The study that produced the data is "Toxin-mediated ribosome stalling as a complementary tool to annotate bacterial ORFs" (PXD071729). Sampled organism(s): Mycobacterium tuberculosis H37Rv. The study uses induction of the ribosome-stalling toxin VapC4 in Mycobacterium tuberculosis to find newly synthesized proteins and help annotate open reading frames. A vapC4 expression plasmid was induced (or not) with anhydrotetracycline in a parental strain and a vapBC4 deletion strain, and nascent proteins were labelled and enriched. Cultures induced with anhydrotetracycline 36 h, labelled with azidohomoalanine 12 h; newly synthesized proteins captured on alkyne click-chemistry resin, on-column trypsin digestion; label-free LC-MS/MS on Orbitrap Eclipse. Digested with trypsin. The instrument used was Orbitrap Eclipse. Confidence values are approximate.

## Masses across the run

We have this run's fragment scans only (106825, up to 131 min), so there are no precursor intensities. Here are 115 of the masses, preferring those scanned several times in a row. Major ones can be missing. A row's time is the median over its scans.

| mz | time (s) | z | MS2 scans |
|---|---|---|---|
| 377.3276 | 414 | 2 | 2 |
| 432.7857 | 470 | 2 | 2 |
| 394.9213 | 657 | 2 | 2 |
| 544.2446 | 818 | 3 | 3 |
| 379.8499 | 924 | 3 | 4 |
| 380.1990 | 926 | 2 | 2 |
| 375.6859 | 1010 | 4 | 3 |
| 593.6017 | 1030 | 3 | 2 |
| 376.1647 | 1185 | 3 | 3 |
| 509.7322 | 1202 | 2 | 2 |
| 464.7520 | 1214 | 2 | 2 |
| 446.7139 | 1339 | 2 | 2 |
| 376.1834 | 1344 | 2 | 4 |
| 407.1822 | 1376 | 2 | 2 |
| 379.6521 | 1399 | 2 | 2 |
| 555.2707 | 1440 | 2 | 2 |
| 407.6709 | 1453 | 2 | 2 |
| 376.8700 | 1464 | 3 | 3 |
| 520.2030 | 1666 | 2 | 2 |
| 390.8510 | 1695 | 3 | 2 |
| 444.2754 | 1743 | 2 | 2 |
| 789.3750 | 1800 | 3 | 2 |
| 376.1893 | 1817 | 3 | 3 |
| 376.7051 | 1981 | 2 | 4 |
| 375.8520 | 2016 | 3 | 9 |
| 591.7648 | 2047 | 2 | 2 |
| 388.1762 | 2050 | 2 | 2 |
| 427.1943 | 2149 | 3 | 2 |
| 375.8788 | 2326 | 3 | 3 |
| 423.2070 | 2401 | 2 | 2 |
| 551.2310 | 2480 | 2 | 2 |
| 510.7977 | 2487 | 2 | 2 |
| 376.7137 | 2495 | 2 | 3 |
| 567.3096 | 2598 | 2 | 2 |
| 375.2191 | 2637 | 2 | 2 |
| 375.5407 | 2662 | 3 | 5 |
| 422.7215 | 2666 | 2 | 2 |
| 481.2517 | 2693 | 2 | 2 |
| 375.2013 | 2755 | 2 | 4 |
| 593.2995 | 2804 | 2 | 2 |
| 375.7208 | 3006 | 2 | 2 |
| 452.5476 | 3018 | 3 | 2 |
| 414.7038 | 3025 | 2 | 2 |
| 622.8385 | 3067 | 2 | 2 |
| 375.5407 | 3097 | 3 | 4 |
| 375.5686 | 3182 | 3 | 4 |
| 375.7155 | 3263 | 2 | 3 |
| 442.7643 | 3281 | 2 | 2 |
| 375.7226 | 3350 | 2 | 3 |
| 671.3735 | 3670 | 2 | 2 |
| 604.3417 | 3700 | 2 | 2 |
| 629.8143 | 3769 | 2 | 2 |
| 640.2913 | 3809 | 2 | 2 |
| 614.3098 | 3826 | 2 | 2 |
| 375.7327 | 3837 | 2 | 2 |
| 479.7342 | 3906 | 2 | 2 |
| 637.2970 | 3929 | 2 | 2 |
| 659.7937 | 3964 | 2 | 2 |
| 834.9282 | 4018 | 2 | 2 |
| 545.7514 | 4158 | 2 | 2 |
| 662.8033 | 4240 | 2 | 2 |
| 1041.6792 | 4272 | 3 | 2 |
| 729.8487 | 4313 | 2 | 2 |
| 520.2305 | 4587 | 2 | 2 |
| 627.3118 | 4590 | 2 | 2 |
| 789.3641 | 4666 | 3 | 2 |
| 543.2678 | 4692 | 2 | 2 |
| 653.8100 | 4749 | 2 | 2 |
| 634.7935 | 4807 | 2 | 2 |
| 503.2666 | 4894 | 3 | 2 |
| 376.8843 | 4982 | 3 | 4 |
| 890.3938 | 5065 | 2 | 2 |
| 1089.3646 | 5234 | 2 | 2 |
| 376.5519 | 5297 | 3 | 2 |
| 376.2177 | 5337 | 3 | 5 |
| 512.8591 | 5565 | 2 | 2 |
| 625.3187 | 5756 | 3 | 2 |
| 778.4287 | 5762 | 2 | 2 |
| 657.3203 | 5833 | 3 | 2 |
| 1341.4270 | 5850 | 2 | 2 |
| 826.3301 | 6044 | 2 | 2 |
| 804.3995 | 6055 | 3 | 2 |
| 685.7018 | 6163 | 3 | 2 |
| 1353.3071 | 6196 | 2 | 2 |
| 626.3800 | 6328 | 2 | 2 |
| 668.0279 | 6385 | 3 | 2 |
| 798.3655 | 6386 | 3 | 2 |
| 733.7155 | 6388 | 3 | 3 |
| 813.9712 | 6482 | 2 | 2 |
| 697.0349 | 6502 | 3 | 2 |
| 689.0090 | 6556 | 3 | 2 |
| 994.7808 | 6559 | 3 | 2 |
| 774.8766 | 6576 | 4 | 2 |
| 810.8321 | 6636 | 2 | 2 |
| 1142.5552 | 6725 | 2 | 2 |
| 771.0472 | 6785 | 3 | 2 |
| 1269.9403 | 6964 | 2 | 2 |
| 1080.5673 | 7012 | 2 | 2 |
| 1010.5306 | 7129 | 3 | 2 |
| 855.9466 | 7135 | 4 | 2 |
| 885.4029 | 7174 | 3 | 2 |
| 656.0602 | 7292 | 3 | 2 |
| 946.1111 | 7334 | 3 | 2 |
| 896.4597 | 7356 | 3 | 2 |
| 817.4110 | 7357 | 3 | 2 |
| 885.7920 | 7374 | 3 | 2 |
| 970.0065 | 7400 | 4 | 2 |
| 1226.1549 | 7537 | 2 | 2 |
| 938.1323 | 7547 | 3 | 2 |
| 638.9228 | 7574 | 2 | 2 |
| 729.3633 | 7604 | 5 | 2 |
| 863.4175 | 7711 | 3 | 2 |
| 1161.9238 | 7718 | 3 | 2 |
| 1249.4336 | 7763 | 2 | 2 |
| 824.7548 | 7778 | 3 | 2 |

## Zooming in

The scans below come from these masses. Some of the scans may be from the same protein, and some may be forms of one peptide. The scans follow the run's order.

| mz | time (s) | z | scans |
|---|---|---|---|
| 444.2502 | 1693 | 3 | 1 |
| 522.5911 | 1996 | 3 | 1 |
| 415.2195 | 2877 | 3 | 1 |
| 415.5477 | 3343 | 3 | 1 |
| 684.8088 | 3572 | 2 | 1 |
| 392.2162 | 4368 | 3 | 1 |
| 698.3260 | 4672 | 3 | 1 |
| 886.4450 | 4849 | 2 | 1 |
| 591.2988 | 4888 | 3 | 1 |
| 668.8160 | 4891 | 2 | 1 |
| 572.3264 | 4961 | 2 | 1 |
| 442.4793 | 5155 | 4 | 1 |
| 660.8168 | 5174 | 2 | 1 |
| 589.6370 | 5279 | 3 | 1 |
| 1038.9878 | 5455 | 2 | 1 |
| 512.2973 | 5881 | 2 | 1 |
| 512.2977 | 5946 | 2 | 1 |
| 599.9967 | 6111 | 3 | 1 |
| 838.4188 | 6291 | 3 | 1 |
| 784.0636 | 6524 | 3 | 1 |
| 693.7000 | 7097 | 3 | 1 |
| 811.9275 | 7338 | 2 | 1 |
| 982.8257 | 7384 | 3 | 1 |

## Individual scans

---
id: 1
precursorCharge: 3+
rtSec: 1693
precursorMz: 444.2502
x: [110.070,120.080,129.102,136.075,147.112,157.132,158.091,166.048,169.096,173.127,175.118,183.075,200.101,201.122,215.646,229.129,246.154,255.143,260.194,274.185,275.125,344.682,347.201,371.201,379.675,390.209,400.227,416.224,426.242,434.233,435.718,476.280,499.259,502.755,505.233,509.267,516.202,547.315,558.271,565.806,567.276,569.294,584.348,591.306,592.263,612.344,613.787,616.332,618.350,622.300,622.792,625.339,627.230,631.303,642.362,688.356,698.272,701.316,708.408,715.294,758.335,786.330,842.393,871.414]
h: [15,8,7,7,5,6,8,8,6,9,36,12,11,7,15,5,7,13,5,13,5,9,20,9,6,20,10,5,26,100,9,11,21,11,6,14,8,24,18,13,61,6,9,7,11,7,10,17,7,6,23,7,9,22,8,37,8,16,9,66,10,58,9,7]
Interpreted peaks:
110.070,imm H
158.091,y(1)-NH3+
173.127,a(2)+
175.118,y(1)+
201.122,b(2)+
215.646,y(3)++
509.267,y(8)++
565.806,y(9)++
616.332,y(10)++
625.339,y(5)-NH3+
642.362,y(5)+
Candidate: VTITHHPDVRR (confidence 0.99)
From: Broad-specificity linear acyl-CoA dehydrogenase FadE5 (fadE5, O53666)
Apparently also in the isolation window: AQERDDALSTAR, charge 3, m/z 444.89; its peaks: b(2)+ 200.101, y(2)+ 246.154, y(3)+ 347.201, y(4)+ 434.233, y(5)+ 547.315, y(6)+ 618.350, b(6)+ 715.294, b(7)+ 786.330

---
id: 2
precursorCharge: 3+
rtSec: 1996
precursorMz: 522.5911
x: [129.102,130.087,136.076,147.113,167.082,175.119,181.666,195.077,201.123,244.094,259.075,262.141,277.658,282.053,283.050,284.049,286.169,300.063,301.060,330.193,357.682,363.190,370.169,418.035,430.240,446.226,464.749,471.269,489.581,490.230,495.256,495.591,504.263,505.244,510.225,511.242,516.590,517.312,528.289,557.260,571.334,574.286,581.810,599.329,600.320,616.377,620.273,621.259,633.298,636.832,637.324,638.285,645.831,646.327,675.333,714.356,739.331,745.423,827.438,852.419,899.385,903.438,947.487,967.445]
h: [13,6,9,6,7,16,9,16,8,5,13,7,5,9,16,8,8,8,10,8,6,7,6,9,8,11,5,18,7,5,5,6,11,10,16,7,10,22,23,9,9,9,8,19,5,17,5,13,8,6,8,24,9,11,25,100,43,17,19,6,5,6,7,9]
Interpreted peaks:
129.102,y(1)-H2O+
130.087,y(1)-NH3+
147.113,y(1)+
244.094,internal GAD
262.141,y(2)+
357.682,b(7)++
363.190,y(3)+
370.169,y(6)++
446.226,y(4)-CH4SO+
464.749,b(9)++
471.269,b(4)+
510.225,y(4)+
516.590,parent-H2O+++
528.289,b(5)+
571.334,a(6)+
574.286,y(5)-CH4SO+
599.329,b(6)+
620.273,y(5)-H2O+
621.259,y(5)-NH3+
638.285,y(5)+
675.333,y(6)-CH4SO+
714.356,b(7)+
739.331,y(6)+
827.438,b(8)+
852.419,y(7)+
967.445,y(8)+
Candidate: SRVQGADLTQM(+15.99)TDK (confidence 0.99)
From: Broad-specificity linear acyl-CoA dehydrogenase FadE5 (fadE5, O53666)

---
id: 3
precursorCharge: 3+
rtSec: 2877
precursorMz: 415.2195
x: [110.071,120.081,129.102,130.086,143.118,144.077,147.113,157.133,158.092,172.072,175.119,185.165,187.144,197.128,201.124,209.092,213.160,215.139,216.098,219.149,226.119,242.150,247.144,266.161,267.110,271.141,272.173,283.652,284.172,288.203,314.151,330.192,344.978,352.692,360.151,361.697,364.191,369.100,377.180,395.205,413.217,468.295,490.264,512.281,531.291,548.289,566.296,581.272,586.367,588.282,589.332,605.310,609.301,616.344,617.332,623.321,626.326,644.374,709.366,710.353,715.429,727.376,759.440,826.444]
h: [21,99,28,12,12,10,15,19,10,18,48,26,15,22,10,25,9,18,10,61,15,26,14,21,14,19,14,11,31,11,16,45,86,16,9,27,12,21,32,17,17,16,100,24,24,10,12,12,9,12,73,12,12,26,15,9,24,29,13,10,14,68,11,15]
Interpreted peaks:
110.071,imm H
120.081,imm F
129.102,y(1)-H2O+
130.086,y(1)-NH3+
144.077,a(2)+
147.113,y(1)+
172.072,b(2)+
266.161,y(2)-H2O+
271.141,b(3)+
284.172,y(2)+
364.191,y(6)++
395.205,y(3)-H2O+
413.217,y(3)+
512.281,y(4)+
609.301,y(5)-NH3+
626.326,y(5)+
709.366,y(6)-H2O+
710.353,y(6)-NH3+
727.376,y(6)+
826.444,y(7)+
Candidate: NGVFVTNVEHK (confidence 0.99)
From: Broad-specificity linear acyl-CoA dehydrogenase FadE5 (fadE5, O53666)
Apparently also in the isolation window: AGLVISDR, charge 2, m/z 415.74; its peaks: y(1)+ 175.119, b(3)+ 242.150, y(3)+ 377.180, y(4)+ 490.264, y(5)+ 589.332, y(7)+ 759.440

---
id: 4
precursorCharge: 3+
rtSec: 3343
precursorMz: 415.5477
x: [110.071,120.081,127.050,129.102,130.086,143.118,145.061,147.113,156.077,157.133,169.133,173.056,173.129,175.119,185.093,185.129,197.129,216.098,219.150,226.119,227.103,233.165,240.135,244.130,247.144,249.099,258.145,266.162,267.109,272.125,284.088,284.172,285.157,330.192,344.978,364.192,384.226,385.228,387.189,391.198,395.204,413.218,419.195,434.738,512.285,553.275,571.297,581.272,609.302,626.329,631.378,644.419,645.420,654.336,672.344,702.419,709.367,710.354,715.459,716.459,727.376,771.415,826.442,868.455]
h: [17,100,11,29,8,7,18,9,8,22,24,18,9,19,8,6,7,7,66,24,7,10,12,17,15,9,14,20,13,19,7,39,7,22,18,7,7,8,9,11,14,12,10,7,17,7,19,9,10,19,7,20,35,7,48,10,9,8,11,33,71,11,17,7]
Compared with scan 3, this peptide measures about 0.98 Da heavier. The peaks in common include scan 3's y(1)+, y(2)+, y(3)+, y(4)+, y(5)+, y(6)+, y(6)++ and y(7)+. Shifted by that mass: that scan's b(2)+ to 173.056, b(3)+ to 272.125.
Interpreted peaks:
110.071,imm H
120.081,imm F
129.102,y(1)-H2O+
130.086,y(1)-NH3+
145.061,a(2)+
147.113,y(1)+
173.056,b(2)+
244.130,a(3)+
266.162,y(2)-H2O+
272.125,b(3)+
284.172,y(2)+
364.192,y(6)++
391.198,a(4)+
395.204,y(3)-H2O+
413.218,y(3)+
419.195,b(4)+
512.285,y(4)+
609.302,y(5)-NH3+
626.329,y(5)+
709.367,y(6)-H2O+
710.354,y(6)-NH3+
727.376,y(6)+
826.442,y(7)+
Candidate: N(+0.98)GVFVTNVEHK (confidence 0.98)
From: Broad-specificity linear acyl-CoA dehydrogenase FadE5 (fadE5, O53666)

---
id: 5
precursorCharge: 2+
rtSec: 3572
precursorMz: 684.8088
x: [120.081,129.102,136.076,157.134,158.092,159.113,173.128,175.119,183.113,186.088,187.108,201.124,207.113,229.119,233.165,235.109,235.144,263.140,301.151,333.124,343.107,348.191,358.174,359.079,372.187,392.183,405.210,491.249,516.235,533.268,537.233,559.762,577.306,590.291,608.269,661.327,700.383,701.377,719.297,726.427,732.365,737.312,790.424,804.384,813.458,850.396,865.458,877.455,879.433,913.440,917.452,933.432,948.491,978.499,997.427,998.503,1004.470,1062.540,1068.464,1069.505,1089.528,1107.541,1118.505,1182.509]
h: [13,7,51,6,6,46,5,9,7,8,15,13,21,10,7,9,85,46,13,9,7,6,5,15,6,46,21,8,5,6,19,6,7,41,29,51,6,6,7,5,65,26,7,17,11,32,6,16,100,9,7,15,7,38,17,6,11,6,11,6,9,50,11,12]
Interpreted peaks:
129.102,y(1)-H2O+
159.113,a(2)+
187.108,b(2)+
301.151,b(3)+
372.187,b(4)+
537.233,y(4)+
608.269,y(5)+
719.297,y(6)-H2O+
737.312,y(6)+
850.396,y(7)+
933.432,y(8)-CH4SO+
997.427,y(8)+
1004.470,y(9)-CH4SO+
1068.464,y(9)+
1118.505,y(10)-CH4SO+
1182.509,y(10)+
Candidate: SVNAM(+15.99)LEAGW(+31.99)DK (confidence 0.85)
From: Broad-specificity linear acyl-CoA dehydrogenase FadE5 (fadE5, O53666)

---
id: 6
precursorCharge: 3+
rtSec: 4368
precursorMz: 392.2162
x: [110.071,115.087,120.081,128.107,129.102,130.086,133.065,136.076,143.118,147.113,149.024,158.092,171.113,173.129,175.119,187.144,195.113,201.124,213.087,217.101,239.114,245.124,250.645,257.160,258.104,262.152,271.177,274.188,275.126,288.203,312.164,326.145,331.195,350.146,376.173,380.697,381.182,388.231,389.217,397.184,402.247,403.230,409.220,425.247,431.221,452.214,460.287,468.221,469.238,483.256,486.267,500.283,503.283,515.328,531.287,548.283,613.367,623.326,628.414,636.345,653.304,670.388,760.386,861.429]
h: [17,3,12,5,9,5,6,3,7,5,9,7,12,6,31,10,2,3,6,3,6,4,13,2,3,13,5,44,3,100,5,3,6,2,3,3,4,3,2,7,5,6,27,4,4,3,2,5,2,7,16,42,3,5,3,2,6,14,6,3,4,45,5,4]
Compared with scan 1, this peptide measures about 156.10 Da lighter. The peaks in common include scan 1's b(2)+ and y(1)+. Moved by the same mass, divided by the ion's charge: scan 1's y(5)+ to 486.267 (y(4)+ here), y(8)++ to 431.221 (y(7)++ here).
Interpreted peaks:
110.071,imm H
158.092,y(1)-NH3+
173.129,a(2)+
175.119,y(1)+
195.113,y(3)++
201.124,b(2)+
257.160,y(2)-NH3+
274.188,y(2)+
312.164,y(5)++
350.146,internal HPD
376.173,internal THH
380.697,y(6)++
389.217,y(3)+
431.221,y(7)++
469.238,y(4)-NH3+
486.267,y(4)+
623.326,y(5)+
760.386,y(6)+
861.429,y(7)+
Candidate: VTITHHPDVR (confidence 0.99)
From: Broad-specificity linear acyl-CoA dehydrogenase FadE5 (fadE5, O53666)
Apparently also in the isolation window: STHAAAGGLFSR, charge 3, m/z 392.20; its peaks: y(2)+ 262.152, b(3)+ 326.145, b(4)+ 397.184, y(3)+ 409.220, b(5)+ 468.221, y(6)+ 636.345, b(8)+ 653.304

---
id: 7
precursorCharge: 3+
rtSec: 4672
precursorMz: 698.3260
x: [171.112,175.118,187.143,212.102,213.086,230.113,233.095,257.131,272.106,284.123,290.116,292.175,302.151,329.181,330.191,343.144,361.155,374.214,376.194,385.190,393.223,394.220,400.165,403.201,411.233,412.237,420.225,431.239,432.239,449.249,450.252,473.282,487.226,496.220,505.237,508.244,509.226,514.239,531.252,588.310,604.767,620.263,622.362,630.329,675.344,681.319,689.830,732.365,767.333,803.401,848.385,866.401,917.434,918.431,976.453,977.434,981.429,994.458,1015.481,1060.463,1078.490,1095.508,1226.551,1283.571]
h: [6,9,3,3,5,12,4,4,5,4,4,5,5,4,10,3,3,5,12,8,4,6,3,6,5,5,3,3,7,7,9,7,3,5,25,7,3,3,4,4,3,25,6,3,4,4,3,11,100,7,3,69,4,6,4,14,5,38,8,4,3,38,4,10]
Interpreted peaks:
175.118,y(1)+
374.214,y(4)+
473.282,y(5)+
508.244,y(11)++
588.310,y(6)+
675.344,y(7)+
732.365,y(8)+
803.401,y(9)+
918.431,y(10)+
1015.481,y(11)+
1078.490,b(10)+
Candidate: GWGSTM(+15.99)VLTEPDAGSDVGAAR (confidence 0.90)
From: Broad-specificity linear acyl-CoA dehydrogenase FadE5 (fadE5, O53666)
Apparently also in the isolation window: LGMTQVFDESNR, charge 2, m/z 698.83; its peaks: b(2)+ 171.112, b(3)+ 302.151, y(3)+ 376.194, b(4)+ 403.201, y(4)+ 505.237, y(5)+ 620.263, b(6)+ 630.329, y(6)+ 767.333, y(7)+ 866.401, y(8)+ 994.458, y(9)+ 1095.508, y(10)+ 1226.551, y(11)+ 1283.571

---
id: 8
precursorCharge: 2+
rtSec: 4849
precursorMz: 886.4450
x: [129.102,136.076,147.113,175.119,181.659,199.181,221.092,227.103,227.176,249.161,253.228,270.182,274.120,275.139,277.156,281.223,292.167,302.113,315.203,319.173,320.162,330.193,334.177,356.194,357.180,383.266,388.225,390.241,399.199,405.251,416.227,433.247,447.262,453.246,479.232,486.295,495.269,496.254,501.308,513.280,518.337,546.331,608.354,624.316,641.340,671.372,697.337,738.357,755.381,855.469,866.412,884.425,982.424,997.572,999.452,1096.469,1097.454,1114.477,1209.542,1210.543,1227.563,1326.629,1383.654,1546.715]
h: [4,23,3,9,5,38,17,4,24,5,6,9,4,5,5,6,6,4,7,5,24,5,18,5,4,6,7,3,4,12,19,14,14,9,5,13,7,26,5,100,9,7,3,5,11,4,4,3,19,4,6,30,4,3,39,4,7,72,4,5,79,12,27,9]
Interpreted peaks:
129.102,y(1)-H2O+
147.113,y(1)+
315.203,y(3)+
608.354,y(6)+
Candidate: VSATC(+57.02)ELAFGQHGVPAK (confidence 0.60)
From: Broad-specificity linear acyl-CoA dehydrogenase FadE5 (fadE5, O53666), if the peptide is right
Apparently also in the isolation window: LLYGVIDDENQPPGSR, charge 2, m/z 886.95; its peaks: y(1)+ 175.119, b(2)+ 227.176, y(3)+ 319.173, b(3)+ 390.241, y(4)+ 416.227, b(4)+ 447.262, y(5)+ 513.280, b(5)+ 546.331, y(6)+ 641.340, y(7)+ 755.381, y(8)+ 884.425, y(9)+ 999.452, y(10)+ 1114.477, y(11)+ 1227.563, y(12)+ 1326.629, y(13)+ 1383.654, y(14)+ 1546.715

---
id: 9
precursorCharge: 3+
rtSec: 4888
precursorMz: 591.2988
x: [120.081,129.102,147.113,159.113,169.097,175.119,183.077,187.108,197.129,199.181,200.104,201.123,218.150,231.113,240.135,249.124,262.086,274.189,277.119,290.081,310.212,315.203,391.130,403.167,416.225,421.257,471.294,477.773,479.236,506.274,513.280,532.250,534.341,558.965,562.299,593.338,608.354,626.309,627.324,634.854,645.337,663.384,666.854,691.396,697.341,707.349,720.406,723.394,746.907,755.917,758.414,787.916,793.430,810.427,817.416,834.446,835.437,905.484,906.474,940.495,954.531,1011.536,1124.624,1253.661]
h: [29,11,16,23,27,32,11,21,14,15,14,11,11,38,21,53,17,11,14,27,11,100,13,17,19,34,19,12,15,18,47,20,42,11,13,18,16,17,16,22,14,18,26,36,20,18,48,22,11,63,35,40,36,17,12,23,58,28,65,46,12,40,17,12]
Interpreted peaks:
120.081,imm F
129.102,y(1)-H2O+
147.113,y(1)+
159.113,a(2)+
169.097,b(2)-H2O+
187.108,b(2)+
201.123,y(2)-NH3+
218.150,y(2)+
240.135,b(3)-H2O+
315.203,y(3)+
391.130,internal TC(+57.02)E
403.167,internal C(+57.02)EL
471.294,y(5)+
506.274,y(10)++
608.354,y(6)+
707.349,y(13)++
793.430,y(8)+
940.495,y(9)+
1011.536,y(10)+
1124.624,y(11)+
1253.661,y(12)+
Candidate: VSATC(+57.02)ELAFGQHGVPAK (confidence 0.99)
From: Broad-specificity linear acyl-CoA dehydrogenase FadE5 (fadE5, O53666)

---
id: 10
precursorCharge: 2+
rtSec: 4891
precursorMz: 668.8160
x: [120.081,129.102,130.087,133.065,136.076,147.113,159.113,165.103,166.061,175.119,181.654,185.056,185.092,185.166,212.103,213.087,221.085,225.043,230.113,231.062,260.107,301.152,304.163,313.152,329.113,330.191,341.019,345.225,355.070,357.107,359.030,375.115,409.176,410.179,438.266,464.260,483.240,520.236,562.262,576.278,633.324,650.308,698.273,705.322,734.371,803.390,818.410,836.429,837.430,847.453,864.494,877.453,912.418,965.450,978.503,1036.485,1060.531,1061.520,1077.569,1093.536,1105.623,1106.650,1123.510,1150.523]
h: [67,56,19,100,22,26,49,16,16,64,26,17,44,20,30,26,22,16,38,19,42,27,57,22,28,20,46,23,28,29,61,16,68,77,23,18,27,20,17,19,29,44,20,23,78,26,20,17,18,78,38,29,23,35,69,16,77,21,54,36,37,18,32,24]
Relative to scan 5, the neutral mass is about 31.99 Da lighter. Recurring here: that scan's b(3)+. Shifted by that mass: scan 5's y(5)+ to 576.278, y(6)+ to 705.322, y(7)+ to 818.410, y(8)+ to 965.450, y(9)+ to 1036.485.
Interpreted peaks:
129.102,y(1)-H2O+
130.087,y(1)-NH3+
147.113,y(1)+
159.113,a(2)+
301.152,b(3)+
576.278,y(5)+
705.322,y(6)+
818.410,y(7)+
965.450,y(8)+
1036.485,y(9)+
1150.523,y(10)+
Candidate: SVNAM(+15.99)LEAGWDK (confidence 0.90)
From: Broad-specificity linear acyl-CoA dehydrogenase FadE5 (fadE5, O53666)
Apparently also in the isolation window: DDSGLLTLTDER, charge 2, m/z 667.83; its peaks: y(1)+ 175.119, b(2)+ 231.062, y(2)+ 304.163, b(4)+ 375.115, y(4)+ 520.236, y(5)+ 633.324, y(6)+ 734.371, y(7)+ 847.453

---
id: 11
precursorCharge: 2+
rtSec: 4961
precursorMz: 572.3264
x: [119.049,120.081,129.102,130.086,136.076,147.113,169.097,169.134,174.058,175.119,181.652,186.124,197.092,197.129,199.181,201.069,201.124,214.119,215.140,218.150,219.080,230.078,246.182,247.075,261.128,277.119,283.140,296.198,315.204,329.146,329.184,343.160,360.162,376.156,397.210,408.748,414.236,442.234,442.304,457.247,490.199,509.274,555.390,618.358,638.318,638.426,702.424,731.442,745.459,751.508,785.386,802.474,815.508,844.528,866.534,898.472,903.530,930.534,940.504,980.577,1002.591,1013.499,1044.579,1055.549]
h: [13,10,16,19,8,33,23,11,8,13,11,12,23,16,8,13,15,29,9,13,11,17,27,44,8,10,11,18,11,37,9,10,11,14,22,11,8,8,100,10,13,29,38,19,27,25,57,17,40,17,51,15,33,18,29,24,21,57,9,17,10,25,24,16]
Interpreted peaks:
129.102,y(1)-H2O+
130.086,y(1)-NH3+
147.113,y(1)+
186.124,a(2)+
197.092,b(2)-NH3+
214.119,b(2)+
246.182,y(2)+
296.198,internal PVV
329.146,b(3)+
343.160,internal NDL
376.156,internal DLM(+15.99)
414.236,a(4)+
442.234,b(4)+
442.304,y(4)+
457.247,internal M(+15.99)LPV
490.199,internal NDLM(+15.99)
555.390,y(5)+
638.426,y(6)-CH4SO+
702.424,y(6)+
751.508,y(7)-CH4SO+
815.508,y(7)+
866.534,y(8)-CH4SO+
898.472,b(8)+
930.534,y(8)+
980.577,y(9)-CH4SO+
1044.579,y(9)+
Candidate: VNDLM(+15.99)LPVVK (confidence 0.99)
From: Broad-specificity linear acyl-CoA dehydrogenase FadE5 (fadE5, O53666)
Apparently also in the isolation window: MDLFEYQAK, charge 2, m/z 572.77; its peaks: y(2)+ 218.150, b(2)+ 247.075, b(3)+ 360.162, y(4)+ 509.274, y(5)+ 638.318, y(6)+ 785.386, y(8)+ 1013.499

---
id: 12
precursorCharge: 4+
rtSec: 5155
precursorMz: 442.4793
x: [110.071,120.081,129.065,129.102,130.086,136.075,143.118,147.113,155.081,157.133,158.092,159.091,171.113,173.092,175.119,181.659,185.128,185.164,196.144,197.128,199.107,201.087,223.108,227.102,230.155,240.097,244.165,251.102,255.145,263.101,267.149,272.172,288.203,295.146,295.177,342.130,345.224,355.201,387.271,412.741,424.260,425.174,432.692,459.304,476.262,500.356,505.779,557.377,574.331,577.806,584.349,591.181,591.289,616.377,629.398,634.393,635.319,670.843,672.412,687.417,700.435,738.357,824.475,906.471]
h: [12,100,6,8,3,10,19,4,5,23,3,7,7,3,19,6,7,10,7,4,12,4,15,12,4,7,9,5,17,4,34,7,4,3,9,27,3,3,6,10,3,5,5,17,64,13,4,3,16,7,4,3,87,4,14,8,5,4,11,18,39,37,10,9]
Interpreted peaks:
110.071,imm H
143.118,a(2)+
158.092,y(1)-NH3+
159.091,imm W
171.113,b(2)+
175.119,y(1)+
230.155,y(4)++
412.741,y(7)++
459.304,y(4)+
505.779,y(8)++
574.331,y(5)+
577.806,y(10)++
635.319,y(11)++
670.843,y(12)++
687.417,y(6)+
824.475,y(7)+
Candidate: AVQQADGSWHIDGVKR (confidence 0.99)
From: Broad-specificity linear acyl-CoA dehydrogenase FadE5 (fadE5, O53666)

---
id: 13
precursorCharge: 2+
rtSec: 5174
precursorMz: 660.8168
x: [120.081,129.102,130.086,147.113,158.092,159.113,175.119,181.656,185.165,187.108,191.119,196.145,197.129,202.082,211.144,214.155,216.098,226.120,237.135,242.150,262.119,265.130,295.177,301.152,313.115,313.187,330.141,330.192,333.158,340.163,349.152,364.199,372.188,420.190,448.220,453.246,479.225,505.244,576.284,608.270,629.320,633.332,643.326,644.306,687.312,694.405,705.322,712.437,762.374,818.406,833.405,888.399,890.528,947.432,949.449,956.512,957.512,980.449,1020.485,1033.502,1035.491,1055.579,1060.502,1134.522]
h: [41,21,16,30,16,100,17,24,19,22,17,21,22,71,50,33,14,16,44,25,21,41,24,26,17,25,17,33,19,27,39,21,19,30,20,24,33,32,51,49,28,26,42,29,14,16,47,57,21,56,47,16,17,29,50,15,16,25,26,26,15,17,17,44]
Relative to scan 10, this peptide measures about 16.00 Da lighter. The peaks in common include scan 10's b(3)+, y(1)+, y(5)+, y(6)+ and y(7)+. Shifted by that mass: that scan's y(8)+ to 949.449, y(9)+ to 1020.485, y(10)+ to 1134.522.
Interpreted peaks:
129.102,y(1)-H2O+
130.086,y(1)-NH3+
147.113,y(1)+
159.113,a(2)+
187.108,b(2)+
301.152,b(3)+
372.188,b(4)+
448.220,y(3)+
505.244,y(4)+
576.284,y(5)+
687.312,y(6)-H2O+
705.322,y(6)+
818.406,y(7)+
949.449,y(8)+
1020.485,y(9)+
1134.522,y(10)+
Candidate: SVNAMLEAGWDK (confidence 0.99)
From: Broad-specificity linear acyl-CoA dehydrogenase FadE5 (fadE5, O53666)

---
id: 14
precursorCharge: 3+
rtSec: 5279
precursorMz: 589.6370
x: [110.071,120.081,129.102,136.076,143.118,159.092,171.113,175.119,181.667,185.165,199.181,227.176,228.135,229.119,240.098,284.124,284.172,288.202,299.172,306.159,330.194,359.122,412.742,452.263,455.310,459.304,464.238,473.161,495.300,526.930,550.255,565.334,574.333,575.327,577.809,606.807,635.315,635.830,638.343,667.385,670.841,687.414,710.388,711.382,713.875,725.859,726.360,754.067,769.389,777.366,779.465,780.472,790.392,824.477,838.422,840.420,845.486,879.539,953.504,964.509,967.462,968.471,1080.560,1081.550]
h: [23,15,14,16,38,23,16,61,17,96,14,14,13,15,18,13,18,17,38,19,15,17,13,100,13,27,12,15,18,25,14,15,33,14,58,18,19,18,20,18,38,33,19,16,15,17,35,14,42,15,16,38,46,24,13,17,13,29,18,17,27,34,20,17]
Same neutral mass as scan 12, in a different charge state, but 2 min later. Shared peaks include that scan's y(1)+, y(4)+, y(5)+, y(6)+, y(7)+, y(7)++, y(10)++ and y(12)++.
Interpreted peaks:
110.071,imm H
143.118,a(2)+
159.092,imm W
171.113,b(2)+
175.119,y(1)+
299.172,b(3)+
412.742,y(7)++
459.304,y(4)+
574.333,y(5)+
577.809,y(10)++
670.841,y(12)++
687.414,y(6)+
725.859,y(13)-H2O++
726.360,y(13)-NH3++
790.392,y(14)-NH3++
824.477,y(7)+
1080.560,y(9)-NH3+
Candidate: AVQQADGSWHIDGVKR (confidence 0.99)
From: Broad-specificity linear acyl-CoA dehydrogenase FadE5 (fadE5, O53666)
Apparently also in the isolation window: VLNDDGAIEEAWPAHK, charge 3, m/z 588.96; its peaks: y(2)+ 284.172, y(4)+ 452.263, y(5)+ 638.343, y(7)+ 838.422, y(8)+ 967.462

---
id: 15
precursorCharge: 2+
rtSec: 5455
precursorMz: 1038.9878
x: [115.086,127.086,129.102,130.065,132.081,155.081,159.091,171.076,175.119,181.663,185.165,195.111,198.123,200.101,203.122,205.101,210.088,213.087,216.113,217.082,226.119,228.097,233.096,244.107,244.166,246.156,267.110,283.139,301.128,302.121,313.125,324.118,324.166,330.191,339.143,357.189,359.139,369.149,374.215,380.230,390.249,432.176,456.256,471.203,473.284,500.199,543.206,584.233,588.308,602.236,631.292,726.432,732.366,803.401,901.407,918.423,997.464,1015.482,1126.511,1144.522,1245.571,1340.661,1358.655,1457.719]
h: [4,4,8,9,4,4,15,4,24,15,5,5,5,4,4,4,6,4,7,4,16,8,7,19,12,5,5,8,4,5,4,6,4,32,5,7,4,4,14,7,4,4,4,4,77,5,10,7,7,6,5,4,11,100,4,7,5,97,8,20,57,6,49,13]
Compared with scan 7, this peptide measures about 16.00 Da lighter. The peaks in common include scan 7's y(1)+, y(4)+, y(5)+, y(6)+, y(8)+, y(9)+, y(10)+ and y(11)+.
Interpreted peaks:
159.091,imm W
175.119,y(1)+
200.101,internal GAA
205.101,internal TM-CO
213.087,internal PD
216.113,a(2)+
233.096,internal TM
244.107,b(2)+
246.156,y(2)+
301.128,b(3)+
357.189,y(4)-NH3+
374.215,y(4)+
456.256,y(5)-NH3+
471.203,b(5)-H2O+
473.284,y(5)+
543.206,internal PDAGSD
588.308,y(6)+
602.236,b(6)-H2O+
732.366,y(8)+
803.401,y(9)+
901.407,y(10)-NH3+
918.423,y(10)+
997.464,y(11)-H2O+
1015.482,y(11)+
1126.511,y(12)-H2O+
1144.522,y(12)+
1245.571,y(13)+
1358.655,y(14)+
1457.719,y(15)+
Candidate: GWGSTMVLTEPDAGSDVGAAR (confidence 0.99)
From: Broad-specificity linear acyl-CoA dehydrogenase FadE5 (fadE5, O53666)

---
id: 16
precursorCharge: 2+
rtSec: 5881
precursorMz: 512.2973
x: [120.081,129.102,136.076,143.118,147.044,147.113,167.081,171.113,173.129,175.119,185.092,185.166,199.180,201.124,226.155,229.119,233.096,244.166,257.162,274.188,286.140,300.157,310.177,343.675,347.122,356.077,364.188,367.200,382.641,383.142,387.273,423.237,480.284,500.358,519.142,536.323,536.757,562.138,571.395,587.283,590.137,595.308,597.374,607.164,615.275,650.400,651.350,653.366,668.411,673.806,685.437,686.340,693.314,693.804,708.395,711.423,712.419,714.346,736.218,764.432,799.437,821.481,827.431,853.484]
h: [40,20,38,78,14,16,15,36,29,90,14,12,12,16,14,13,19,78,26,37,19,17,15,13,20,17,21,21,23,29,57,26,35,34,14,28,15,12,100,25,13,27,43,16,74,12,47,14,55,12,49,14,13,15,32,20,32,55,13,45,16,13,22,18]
Interpreted peaks:
120.081,imm F
129.102,y(1)-H2O+
136.076,imm Y
143.118,a(2)+
147.113,y(1)+
171.113,b(2)+
226.155,y(2)-H2O+
244.166,y(2)+
653.366,y(5)+
853.484,y(7)+
Candidate: GLSLYFVPK (confidence 0.98)
From: Broad-specificity linear acyl-CoA dehydrogenase FadE5 (fadE5, O53666)
Apparently also in the isolation window: VDRDEVLLDIGYK, charge 3, m/z 512.28; its peaks: y(2)+ 310.177, y(3)+ 367.200, y(4)+ 480.284, y(5)+ 595.308, b(5)+ 615.275, y(6)+ 708.395, b(6)+ 714.346, y(7)+ 821.481, b(7)+ 827.431

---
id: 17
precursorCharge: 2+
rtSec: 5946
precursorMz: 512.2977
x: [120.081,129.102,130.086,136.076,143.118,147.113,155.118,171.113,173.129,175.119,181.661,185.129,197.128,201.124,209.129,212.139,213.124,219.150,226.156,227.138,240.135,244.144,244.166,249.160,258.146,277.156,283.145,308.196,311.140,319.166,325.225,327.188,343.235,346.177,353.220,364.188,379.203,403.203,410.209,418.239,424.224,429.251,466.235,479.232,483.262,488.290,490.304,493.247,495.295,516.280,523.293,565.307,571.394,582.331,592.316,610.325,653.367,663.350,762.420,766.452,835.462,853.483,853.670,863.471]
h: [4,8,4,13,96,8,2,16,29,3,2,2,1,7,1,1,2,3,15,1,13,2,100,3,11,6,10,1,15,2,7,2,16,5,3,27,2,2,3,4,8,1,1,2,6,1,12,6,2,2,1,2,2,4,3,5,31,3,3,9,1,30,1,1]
The same precursor as scan 16. Shared peaks include scan 16's b(2)+, y(1)+, y(2)+, y(5)+ and y(7)+.
Interpreted peaks:
120.081,imm F
129.102,y(1)-H2O+
130.086,y(1)-NH3+
136.076,imm Y
143.118,a(2)+
147.113,y(1)+
171.113,b(2)+
173.129,internal LS-CO
197.128,internal VP
201.124,internal LS
226.156,y(2)-H2O+
227.138,y(2)-NH3+
240.135,b(3)-H2O+
244.166,y(2)+
249.160,internal LY-CO
258.146,b(3)+
277.156,internal LY
283.145,internal YF-CO
311.140,internal YF
325.225,y(3)-H2O+
327.188,y(5)++
343.235,y(3)+
346.177,internal SLY-H2O
353.220,b(4)-H2O+
364.188,internal SLY
410.209,internal YFV
418.239,y(7)-H2O++
424.224,internal LYF
490.304,y(4)+
516.280,b(5)-H2O+
523.293,internal LYFV
653.367,y(5)+
663.350,b(6)-H2O+
762.420,b(7)-H2O+
766.452,y(6)+
853.483,y(7)+
Candidate: GLSLYFVPK (confidence 0.99)
From: Broad-specificity linear acyl-CoA dehydrogenase FadE5 (fadE5, O53666)

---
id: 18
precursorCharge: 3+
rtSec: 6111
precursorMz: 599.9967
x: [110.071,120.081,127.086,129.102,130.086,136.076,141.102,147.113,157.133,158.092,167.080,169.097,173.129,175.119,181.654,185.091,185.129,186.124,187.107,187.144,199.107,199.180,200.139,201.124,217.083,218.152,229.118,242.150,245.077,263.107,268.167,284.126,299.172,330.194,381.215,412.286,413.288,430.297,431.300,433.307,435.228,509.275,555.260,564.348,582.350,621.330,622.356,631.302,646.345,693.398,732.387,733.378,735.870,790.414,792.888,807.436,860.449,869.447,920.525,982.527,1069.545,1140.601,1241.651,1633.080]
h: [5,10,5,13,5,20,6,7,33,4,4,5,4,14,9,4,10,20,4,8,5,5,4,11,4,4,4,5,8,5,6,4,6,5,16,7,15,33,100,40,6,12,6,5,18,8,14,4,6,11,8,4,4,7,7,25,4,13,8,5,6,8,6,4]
Interpreted peaks:
129.102,y(1)-H2O+
130.086,y(1)-NH3+
136.076,imm Y
147.113,y(1)+
157.133,a(2)+
185.129,b(2)+
200.139,y(2)-H2O+
201.124,y(2)-NH3+
218.152,y(2)+
299.172,internal LNA
381.215,y(3)+
509.275,y(4)+
621.330,y(11)++
622.356,y(5)+
693.398,y(6)+
790.414,y(7)-NH3+
807.436,y(7)+
860.449,b(9)-H2O+
920.525,y(8)+
1140.601,y(10)+
1241.651,y(11)+
Candidate: AIATLSTGYLNALQYAK (confidence 0.99)
From: Broad-specificity linear acyl-CoA dehydrogenase FadE5 (fadE5, O53666)

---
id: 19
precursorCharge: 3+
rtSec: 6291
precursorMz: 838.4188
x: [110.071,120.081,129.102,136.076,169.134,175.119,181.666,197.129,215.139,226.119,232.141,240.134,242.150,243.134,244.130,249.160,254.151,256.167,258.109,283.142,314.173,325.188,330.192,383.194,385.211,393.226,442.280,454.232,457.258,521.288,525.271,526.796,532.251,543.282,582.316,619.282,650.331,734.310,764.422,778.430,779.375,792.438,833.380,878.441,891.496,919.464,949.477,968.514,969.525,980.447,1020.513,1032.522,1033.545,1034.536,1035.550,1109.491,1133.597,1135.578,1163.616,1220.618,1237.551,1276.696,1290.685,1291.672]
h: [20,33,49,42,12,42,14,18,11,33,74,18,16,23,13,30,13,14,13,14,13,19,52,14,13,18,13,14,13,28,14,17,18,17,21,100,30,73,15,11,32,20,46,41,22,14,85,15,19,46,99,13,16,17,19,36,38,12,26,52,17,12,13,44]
Interpreted peaks:
110.071,imm H
120.081,imm F
175.119,y(1)+
226.119,b(2)-H2O+
232.141,y(2)+
242.150,internal QI
244.130,b(2)+
256.167,internal ALA
258.109,internal QE
283.142,b(3)-H2O+
383.194,b(4)-NH3+
393.226,internal ALAH
454.232,b(5)-NH3+
532.251,y(6)+
582.316,b(12)++
619.282,y(7)+
734.310,y(8)+
792.438,b(8)+
833.380,y(9)+
891.496,b(9)+
980.447,y(10)+
1035.550,b(11)+
1109.491,y(11)+
1135.578,y(23)++
1163.616,b(12)+
1237.551,y(12)+
1276.696,b(13)+
Candidate: DKGVALAHVSGQIQEFVDSGAGN(+0.98)GR (confidence 0.98)
From: Broad-specificity linear acyl-CoA dehydrogenase FadE5 (fadE5, O53666)

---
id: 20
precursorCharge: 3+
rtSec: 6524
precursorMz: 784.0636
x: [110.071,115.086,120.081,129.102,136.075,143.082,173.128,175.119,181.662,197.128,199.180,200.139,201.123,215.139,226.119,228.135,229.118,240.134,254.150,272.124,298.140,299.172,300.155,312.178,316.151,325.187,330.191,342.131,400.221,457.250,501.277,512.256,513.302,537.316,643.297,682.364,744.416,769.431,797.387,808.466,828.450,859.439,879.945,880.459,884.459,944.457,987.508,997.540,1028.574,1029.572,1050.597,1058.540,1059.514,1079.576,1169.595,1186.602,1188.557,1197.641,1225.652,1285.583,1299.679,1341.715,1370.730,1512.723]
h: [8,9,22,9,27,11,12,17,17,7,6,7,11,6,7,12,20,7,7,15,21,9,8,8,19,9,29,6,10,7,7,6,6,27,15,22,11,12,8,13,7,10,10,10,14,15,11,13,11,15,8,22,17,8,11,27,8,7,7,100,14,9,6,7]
Interpreted peaks:
120.081,imm F
129.102,y(1)-H2O+
136.075,imm Y
201.123,a(2)+
229.118,b(2)+
298.140,b(3)-H2O+
316.151,b(3)+
744.416,y(5)+
859.439,y(6)+
879.945,y(15)++
987.508,y(7)+
1058.540,y(8)+
1169.595,y(9)-NH3+
1186.602,y(9)+
1299.679,y(10)+
1370.730,y(11)+
Candidate: IDSLYEGTTAIQAQDFFFRK (confidence 0.99)
From: Broad-specificity linear acyl-CoA dehydrogenase FadE5 (fadE5, O53666)
Apparently also in the isolation window: AAELGITAINIPEDFDGIAEHR, charge 3, m/z 784.73; its peaks: b(2)+ 143.082, y(1)+ 175.119, b(3)+ 272.124, y(2)+ 312.178, y(4)+ 512.256, y(6)+ 682.364, y(7)+ 797.387, y(8)+ 944.457, y(11)+ 1285.583

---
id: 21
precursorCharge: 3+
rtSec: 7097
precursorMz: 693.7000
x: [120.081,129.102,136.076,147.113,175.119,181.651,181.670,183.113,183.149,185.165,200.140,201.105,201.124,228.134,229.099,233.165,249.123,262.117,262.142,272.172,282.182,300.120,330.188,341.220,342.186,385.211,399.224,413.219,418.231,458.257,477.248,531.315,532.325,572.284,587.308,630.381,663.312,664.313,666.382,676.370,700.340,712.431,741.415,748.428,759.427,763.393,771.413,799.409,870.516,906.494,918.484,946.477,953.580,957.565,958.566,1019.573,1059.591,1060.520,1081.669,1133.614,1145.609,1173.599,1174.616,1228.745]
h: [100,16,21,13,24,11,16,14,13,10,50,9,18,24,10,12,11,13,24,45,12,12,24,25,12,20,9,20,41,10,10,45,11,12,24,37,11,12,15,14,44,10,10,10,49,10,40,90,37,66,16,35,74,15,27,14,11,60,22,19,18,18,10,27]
Interpreted peaks:
120.081,imm F
129.102,y(1)-H2O+
147.113,y(1)+
200.140,internal QV-CO
201.105,y(4)-NH3++
228.134,internal QV
262.117,internal FN
262.142,y(2)+
385.211,internal LGVD
399.224,internal EVLG
418.231,y(4)+
531.315,y(5)+
572.284,b(5)+
587.308,b(10)++
630.381,y(6)+
700.340,b(6)+
741.415,y(7)-H2O+
759.427,y(7)+
771.413,a(7)+
799.409,b(7)+
906.494,y(8)+
918.484,a(8)+
946.477,b(8)+
1019.573,y(9)+
1060.520,b(9)+
1133.614,y(10)+
1145.609,a(10)+
1173.599,b(10)+
Candidate: SNVRDQVFNLFEVLGVDK (confidence 0.99)
From: Broad-specificity linear acyl-CoA dehydrogenase FadE5 (fadE5, O53666)

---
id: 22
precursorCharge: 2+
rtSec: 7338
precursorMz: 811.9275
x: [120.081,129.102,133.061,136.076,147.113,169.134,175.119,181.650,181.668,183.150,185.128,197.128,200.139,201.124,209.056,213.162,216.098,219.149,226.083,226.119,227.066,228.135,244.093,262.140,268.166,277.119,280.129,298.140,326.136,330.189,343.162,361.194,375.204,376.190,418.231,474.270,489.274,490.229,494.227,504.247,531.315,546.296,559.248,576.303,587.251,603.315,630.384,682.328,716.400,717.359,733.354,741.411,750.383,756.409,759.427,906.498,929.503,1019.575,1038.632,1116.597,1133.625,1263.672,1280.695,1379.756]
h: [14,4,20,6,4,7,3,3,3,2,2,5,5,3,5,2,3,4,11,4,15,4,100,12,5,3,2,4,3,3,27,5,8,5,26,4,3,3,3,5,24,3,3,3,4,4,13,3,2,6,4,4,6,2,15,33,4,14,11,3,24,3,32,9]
Against scan 21, this peptide measures about 456.24 Da lighter. Recurring here: that scan's y(2)+, y(4)+, y(5)+, y(6)+, y(7)+, y(8)+, y(9)+ and y(10)+. Moved by the same mass: that scan's b(7)+ to 343.162 (b(3)+ here), b(8)+ to 490.229 (b(4)+ here), b(10)+ to 717.359 (b(6)+ here).
Interpreted peaks:
120.081,imm F
129.102,y(1)-H2O+
147.113,y(1)+
200.139,internal QV-CO
213.162,internal VL
216.098,a(2)+
226.083,b(2)-H2O+
227.066,b(2)-NH3+
228.135,internal QV
244.093,b(2)+
262.140,y(2)+
277.119,internal FE
326.136,b(3)-NH3+
343.162,b(3)+
375.204,internal QVF
376.190,internal FEV
418.231,y(4)+
474.270,internal VFNL
489.274,internal LFEV
490.229,b(4)+
504.247,internal NLFE
531.315,y(5)+
587.251,b(5)-NH3+
630.384,y(6)+
717.359,b(6)+
741.411,y(7)-H2O+
759.427,y(7)+
906.498,y(8)+
1019.575,y(9)+
1116.597,y(10)-NH3+
1133.625,y(10)+
1263.672,y(11)-NH3+
1280.695,y(11)+
1379.756,y(12)+
Candidate: DQVFNLFEVLGVDK (confidence 0.99)
From: Broad-specificity linear acyl-CoA dehydrogenase FadE5 (fadE5, O53666)

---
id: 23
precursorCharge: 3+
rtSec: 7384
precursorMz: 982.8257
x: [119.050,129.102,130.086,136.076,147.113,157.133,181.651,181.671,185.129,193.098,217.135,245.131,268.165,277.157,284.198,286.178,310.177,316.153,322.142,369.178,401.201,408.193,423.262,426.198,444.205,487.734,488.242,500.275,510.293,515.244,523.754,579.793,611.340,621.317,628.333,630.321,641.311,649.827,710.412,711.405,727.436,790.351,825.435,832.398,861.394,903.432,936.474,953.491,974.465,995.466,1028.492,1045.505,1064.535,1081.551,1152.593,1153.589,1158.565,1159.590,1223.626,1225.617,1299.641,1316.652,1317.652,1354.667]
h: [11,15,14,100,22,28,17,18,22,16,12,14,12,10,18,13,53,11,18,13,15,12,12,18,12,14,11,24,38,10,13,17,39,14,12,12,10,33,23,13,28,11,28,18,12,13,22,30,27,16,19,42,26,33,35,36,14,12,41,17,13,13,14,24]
Interpreted peaks:
129.102,y(1)-H2O+
130.086,y(1)-NH3+
136.076,imm Y
147.113,y(1)+
157.133,a(2)+
185.129,b(2)+
217.135,internal LM-CO
245.131,internal LM
268.165,b(3)-H2O+
277.157,internal YL
286.178,b(3)+
310.177,y(2)+
316.153,internal TDV
322.142,internal TGY
401.201,b(4)+
408.193,internal YLM
423.262,y(3)+
500.275,b(5)+
510.293,y(4)+
611.340,y(5)+
628.333,b(6)+
710.412,y(6)+
825.435,y(7)+
832.398,b(8)+
903.432,b(9)+
936.474,y(8)-NH3+
953.491,y(8)+
974.465,b(10)+
1028.492,b(11)-NH3+
1045.505,b(11)+
1064.535,y(9)-NH3+
1081.551,y(9)+
1152.593,y(10)+
1153.589,y(10)+ M+1
1158.565,b(12)+
1223.626,y(11)+
1299.641,b(14)-NH3+
1316.652,b(14)+
1317.652,b(14)+ M+1
1354.667,y(12)+
Candidate: ALTDVQGM(+15.99)AAALTGYLMAAQQDVTSLYK (confidence 0.99)
From: Broad-specificity linear acyl-CoA dehydrogenase FadE5 (fadE5, O53666)

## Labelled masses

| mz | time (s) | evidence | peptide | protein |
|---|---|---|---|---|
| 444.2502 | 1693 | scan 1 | VTITHHPDVRR | fadE5 |
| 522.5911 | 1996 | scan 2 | SRVQGADLTQM(+15.99)TDK | fadE5 |
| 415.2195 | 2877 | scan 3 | NGVFVTNVEHK | fadE5 |
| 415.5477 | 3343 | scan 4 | N(+0.98)GVFVTNVEHK | fadE5 |
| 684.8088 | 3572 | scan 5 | SVNAM(+15.99)LEAGW(+31.99)DK | fadE5 |
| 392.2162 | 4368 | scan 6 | VTITHHPDVR | fadE5 |
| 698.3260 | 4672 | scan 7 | GWGSTM(+15.99)VLTEPDAGSDVGAAR | fadE5 |
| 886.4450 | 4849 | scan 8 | VSATC(+57.02)ELAFGQHGVPAK (uncertain) | fadE5, if the peptide is right |
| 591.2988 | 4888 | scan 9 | VSATC(+57.02)ELAFGQHGVPAK | fadE5 |
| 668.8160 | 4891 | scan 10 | SVNAM(+15.99)LEAGWDK | fadE5 |
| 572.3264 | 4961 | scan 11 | VNDLM(+15.99)LPVVK | fadE5 |
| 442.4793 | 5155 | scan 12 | AVQQADGSWHIDGVKR | fadE5 |
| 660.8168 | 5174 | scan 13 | SVNAMLEAGWDK | fadE5 |
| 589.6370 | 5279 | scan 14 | AVQQADGSWHIDGVKR | fadE5 |
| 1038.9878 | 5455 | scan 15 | GWGSTMVLTEPDAGSDVGAAR | fadE5 |
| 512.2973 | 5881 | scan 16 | GLSLYFVPK | fadE5 |
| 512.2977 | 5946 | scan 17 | GLSLYFVPK | fadE5 |
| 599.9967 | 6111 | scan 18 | AIATLSTGYLNALQYAK | fadE5 |
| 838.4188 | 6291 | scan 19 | DKGVALAHVSGQIQEFVDSGAGN(+0.98)GR | fadE5 |
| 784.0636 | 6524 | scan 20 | IDSLYEGTTAIQAQDFFFRK | fadE5 |
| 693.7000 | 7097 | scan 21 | SNVRDQVFNLFEVLGVDK | fadE5 |
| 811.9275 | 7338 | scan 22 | DQVFNLFEVLGVDK | fadE5 |
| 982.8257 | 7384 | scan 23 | ALTDVQGM(+15.99)AAALTGYLMAAQQDVTSLYK | fadE5 |

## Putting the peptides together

- Scans 1, 2, 3, 4, 5, 6, 7, 9, 10, 11, 12, 13, 14, 15, 16, 17, 18, 19, 20, 21, 22 and 23: 16 peptides of Broad-specificity linear acyl-CoA dehydrogenase FadE5 (fadE5, O53666). These scans cover residues 6-23, 83-94, 157-177, 180-195, 226-234, 248-258, 263-279, 308-338, 343-353, 395-404, 442-461, 465-489 and 500-527 of its 611 residues. Scan 8 may belong here too.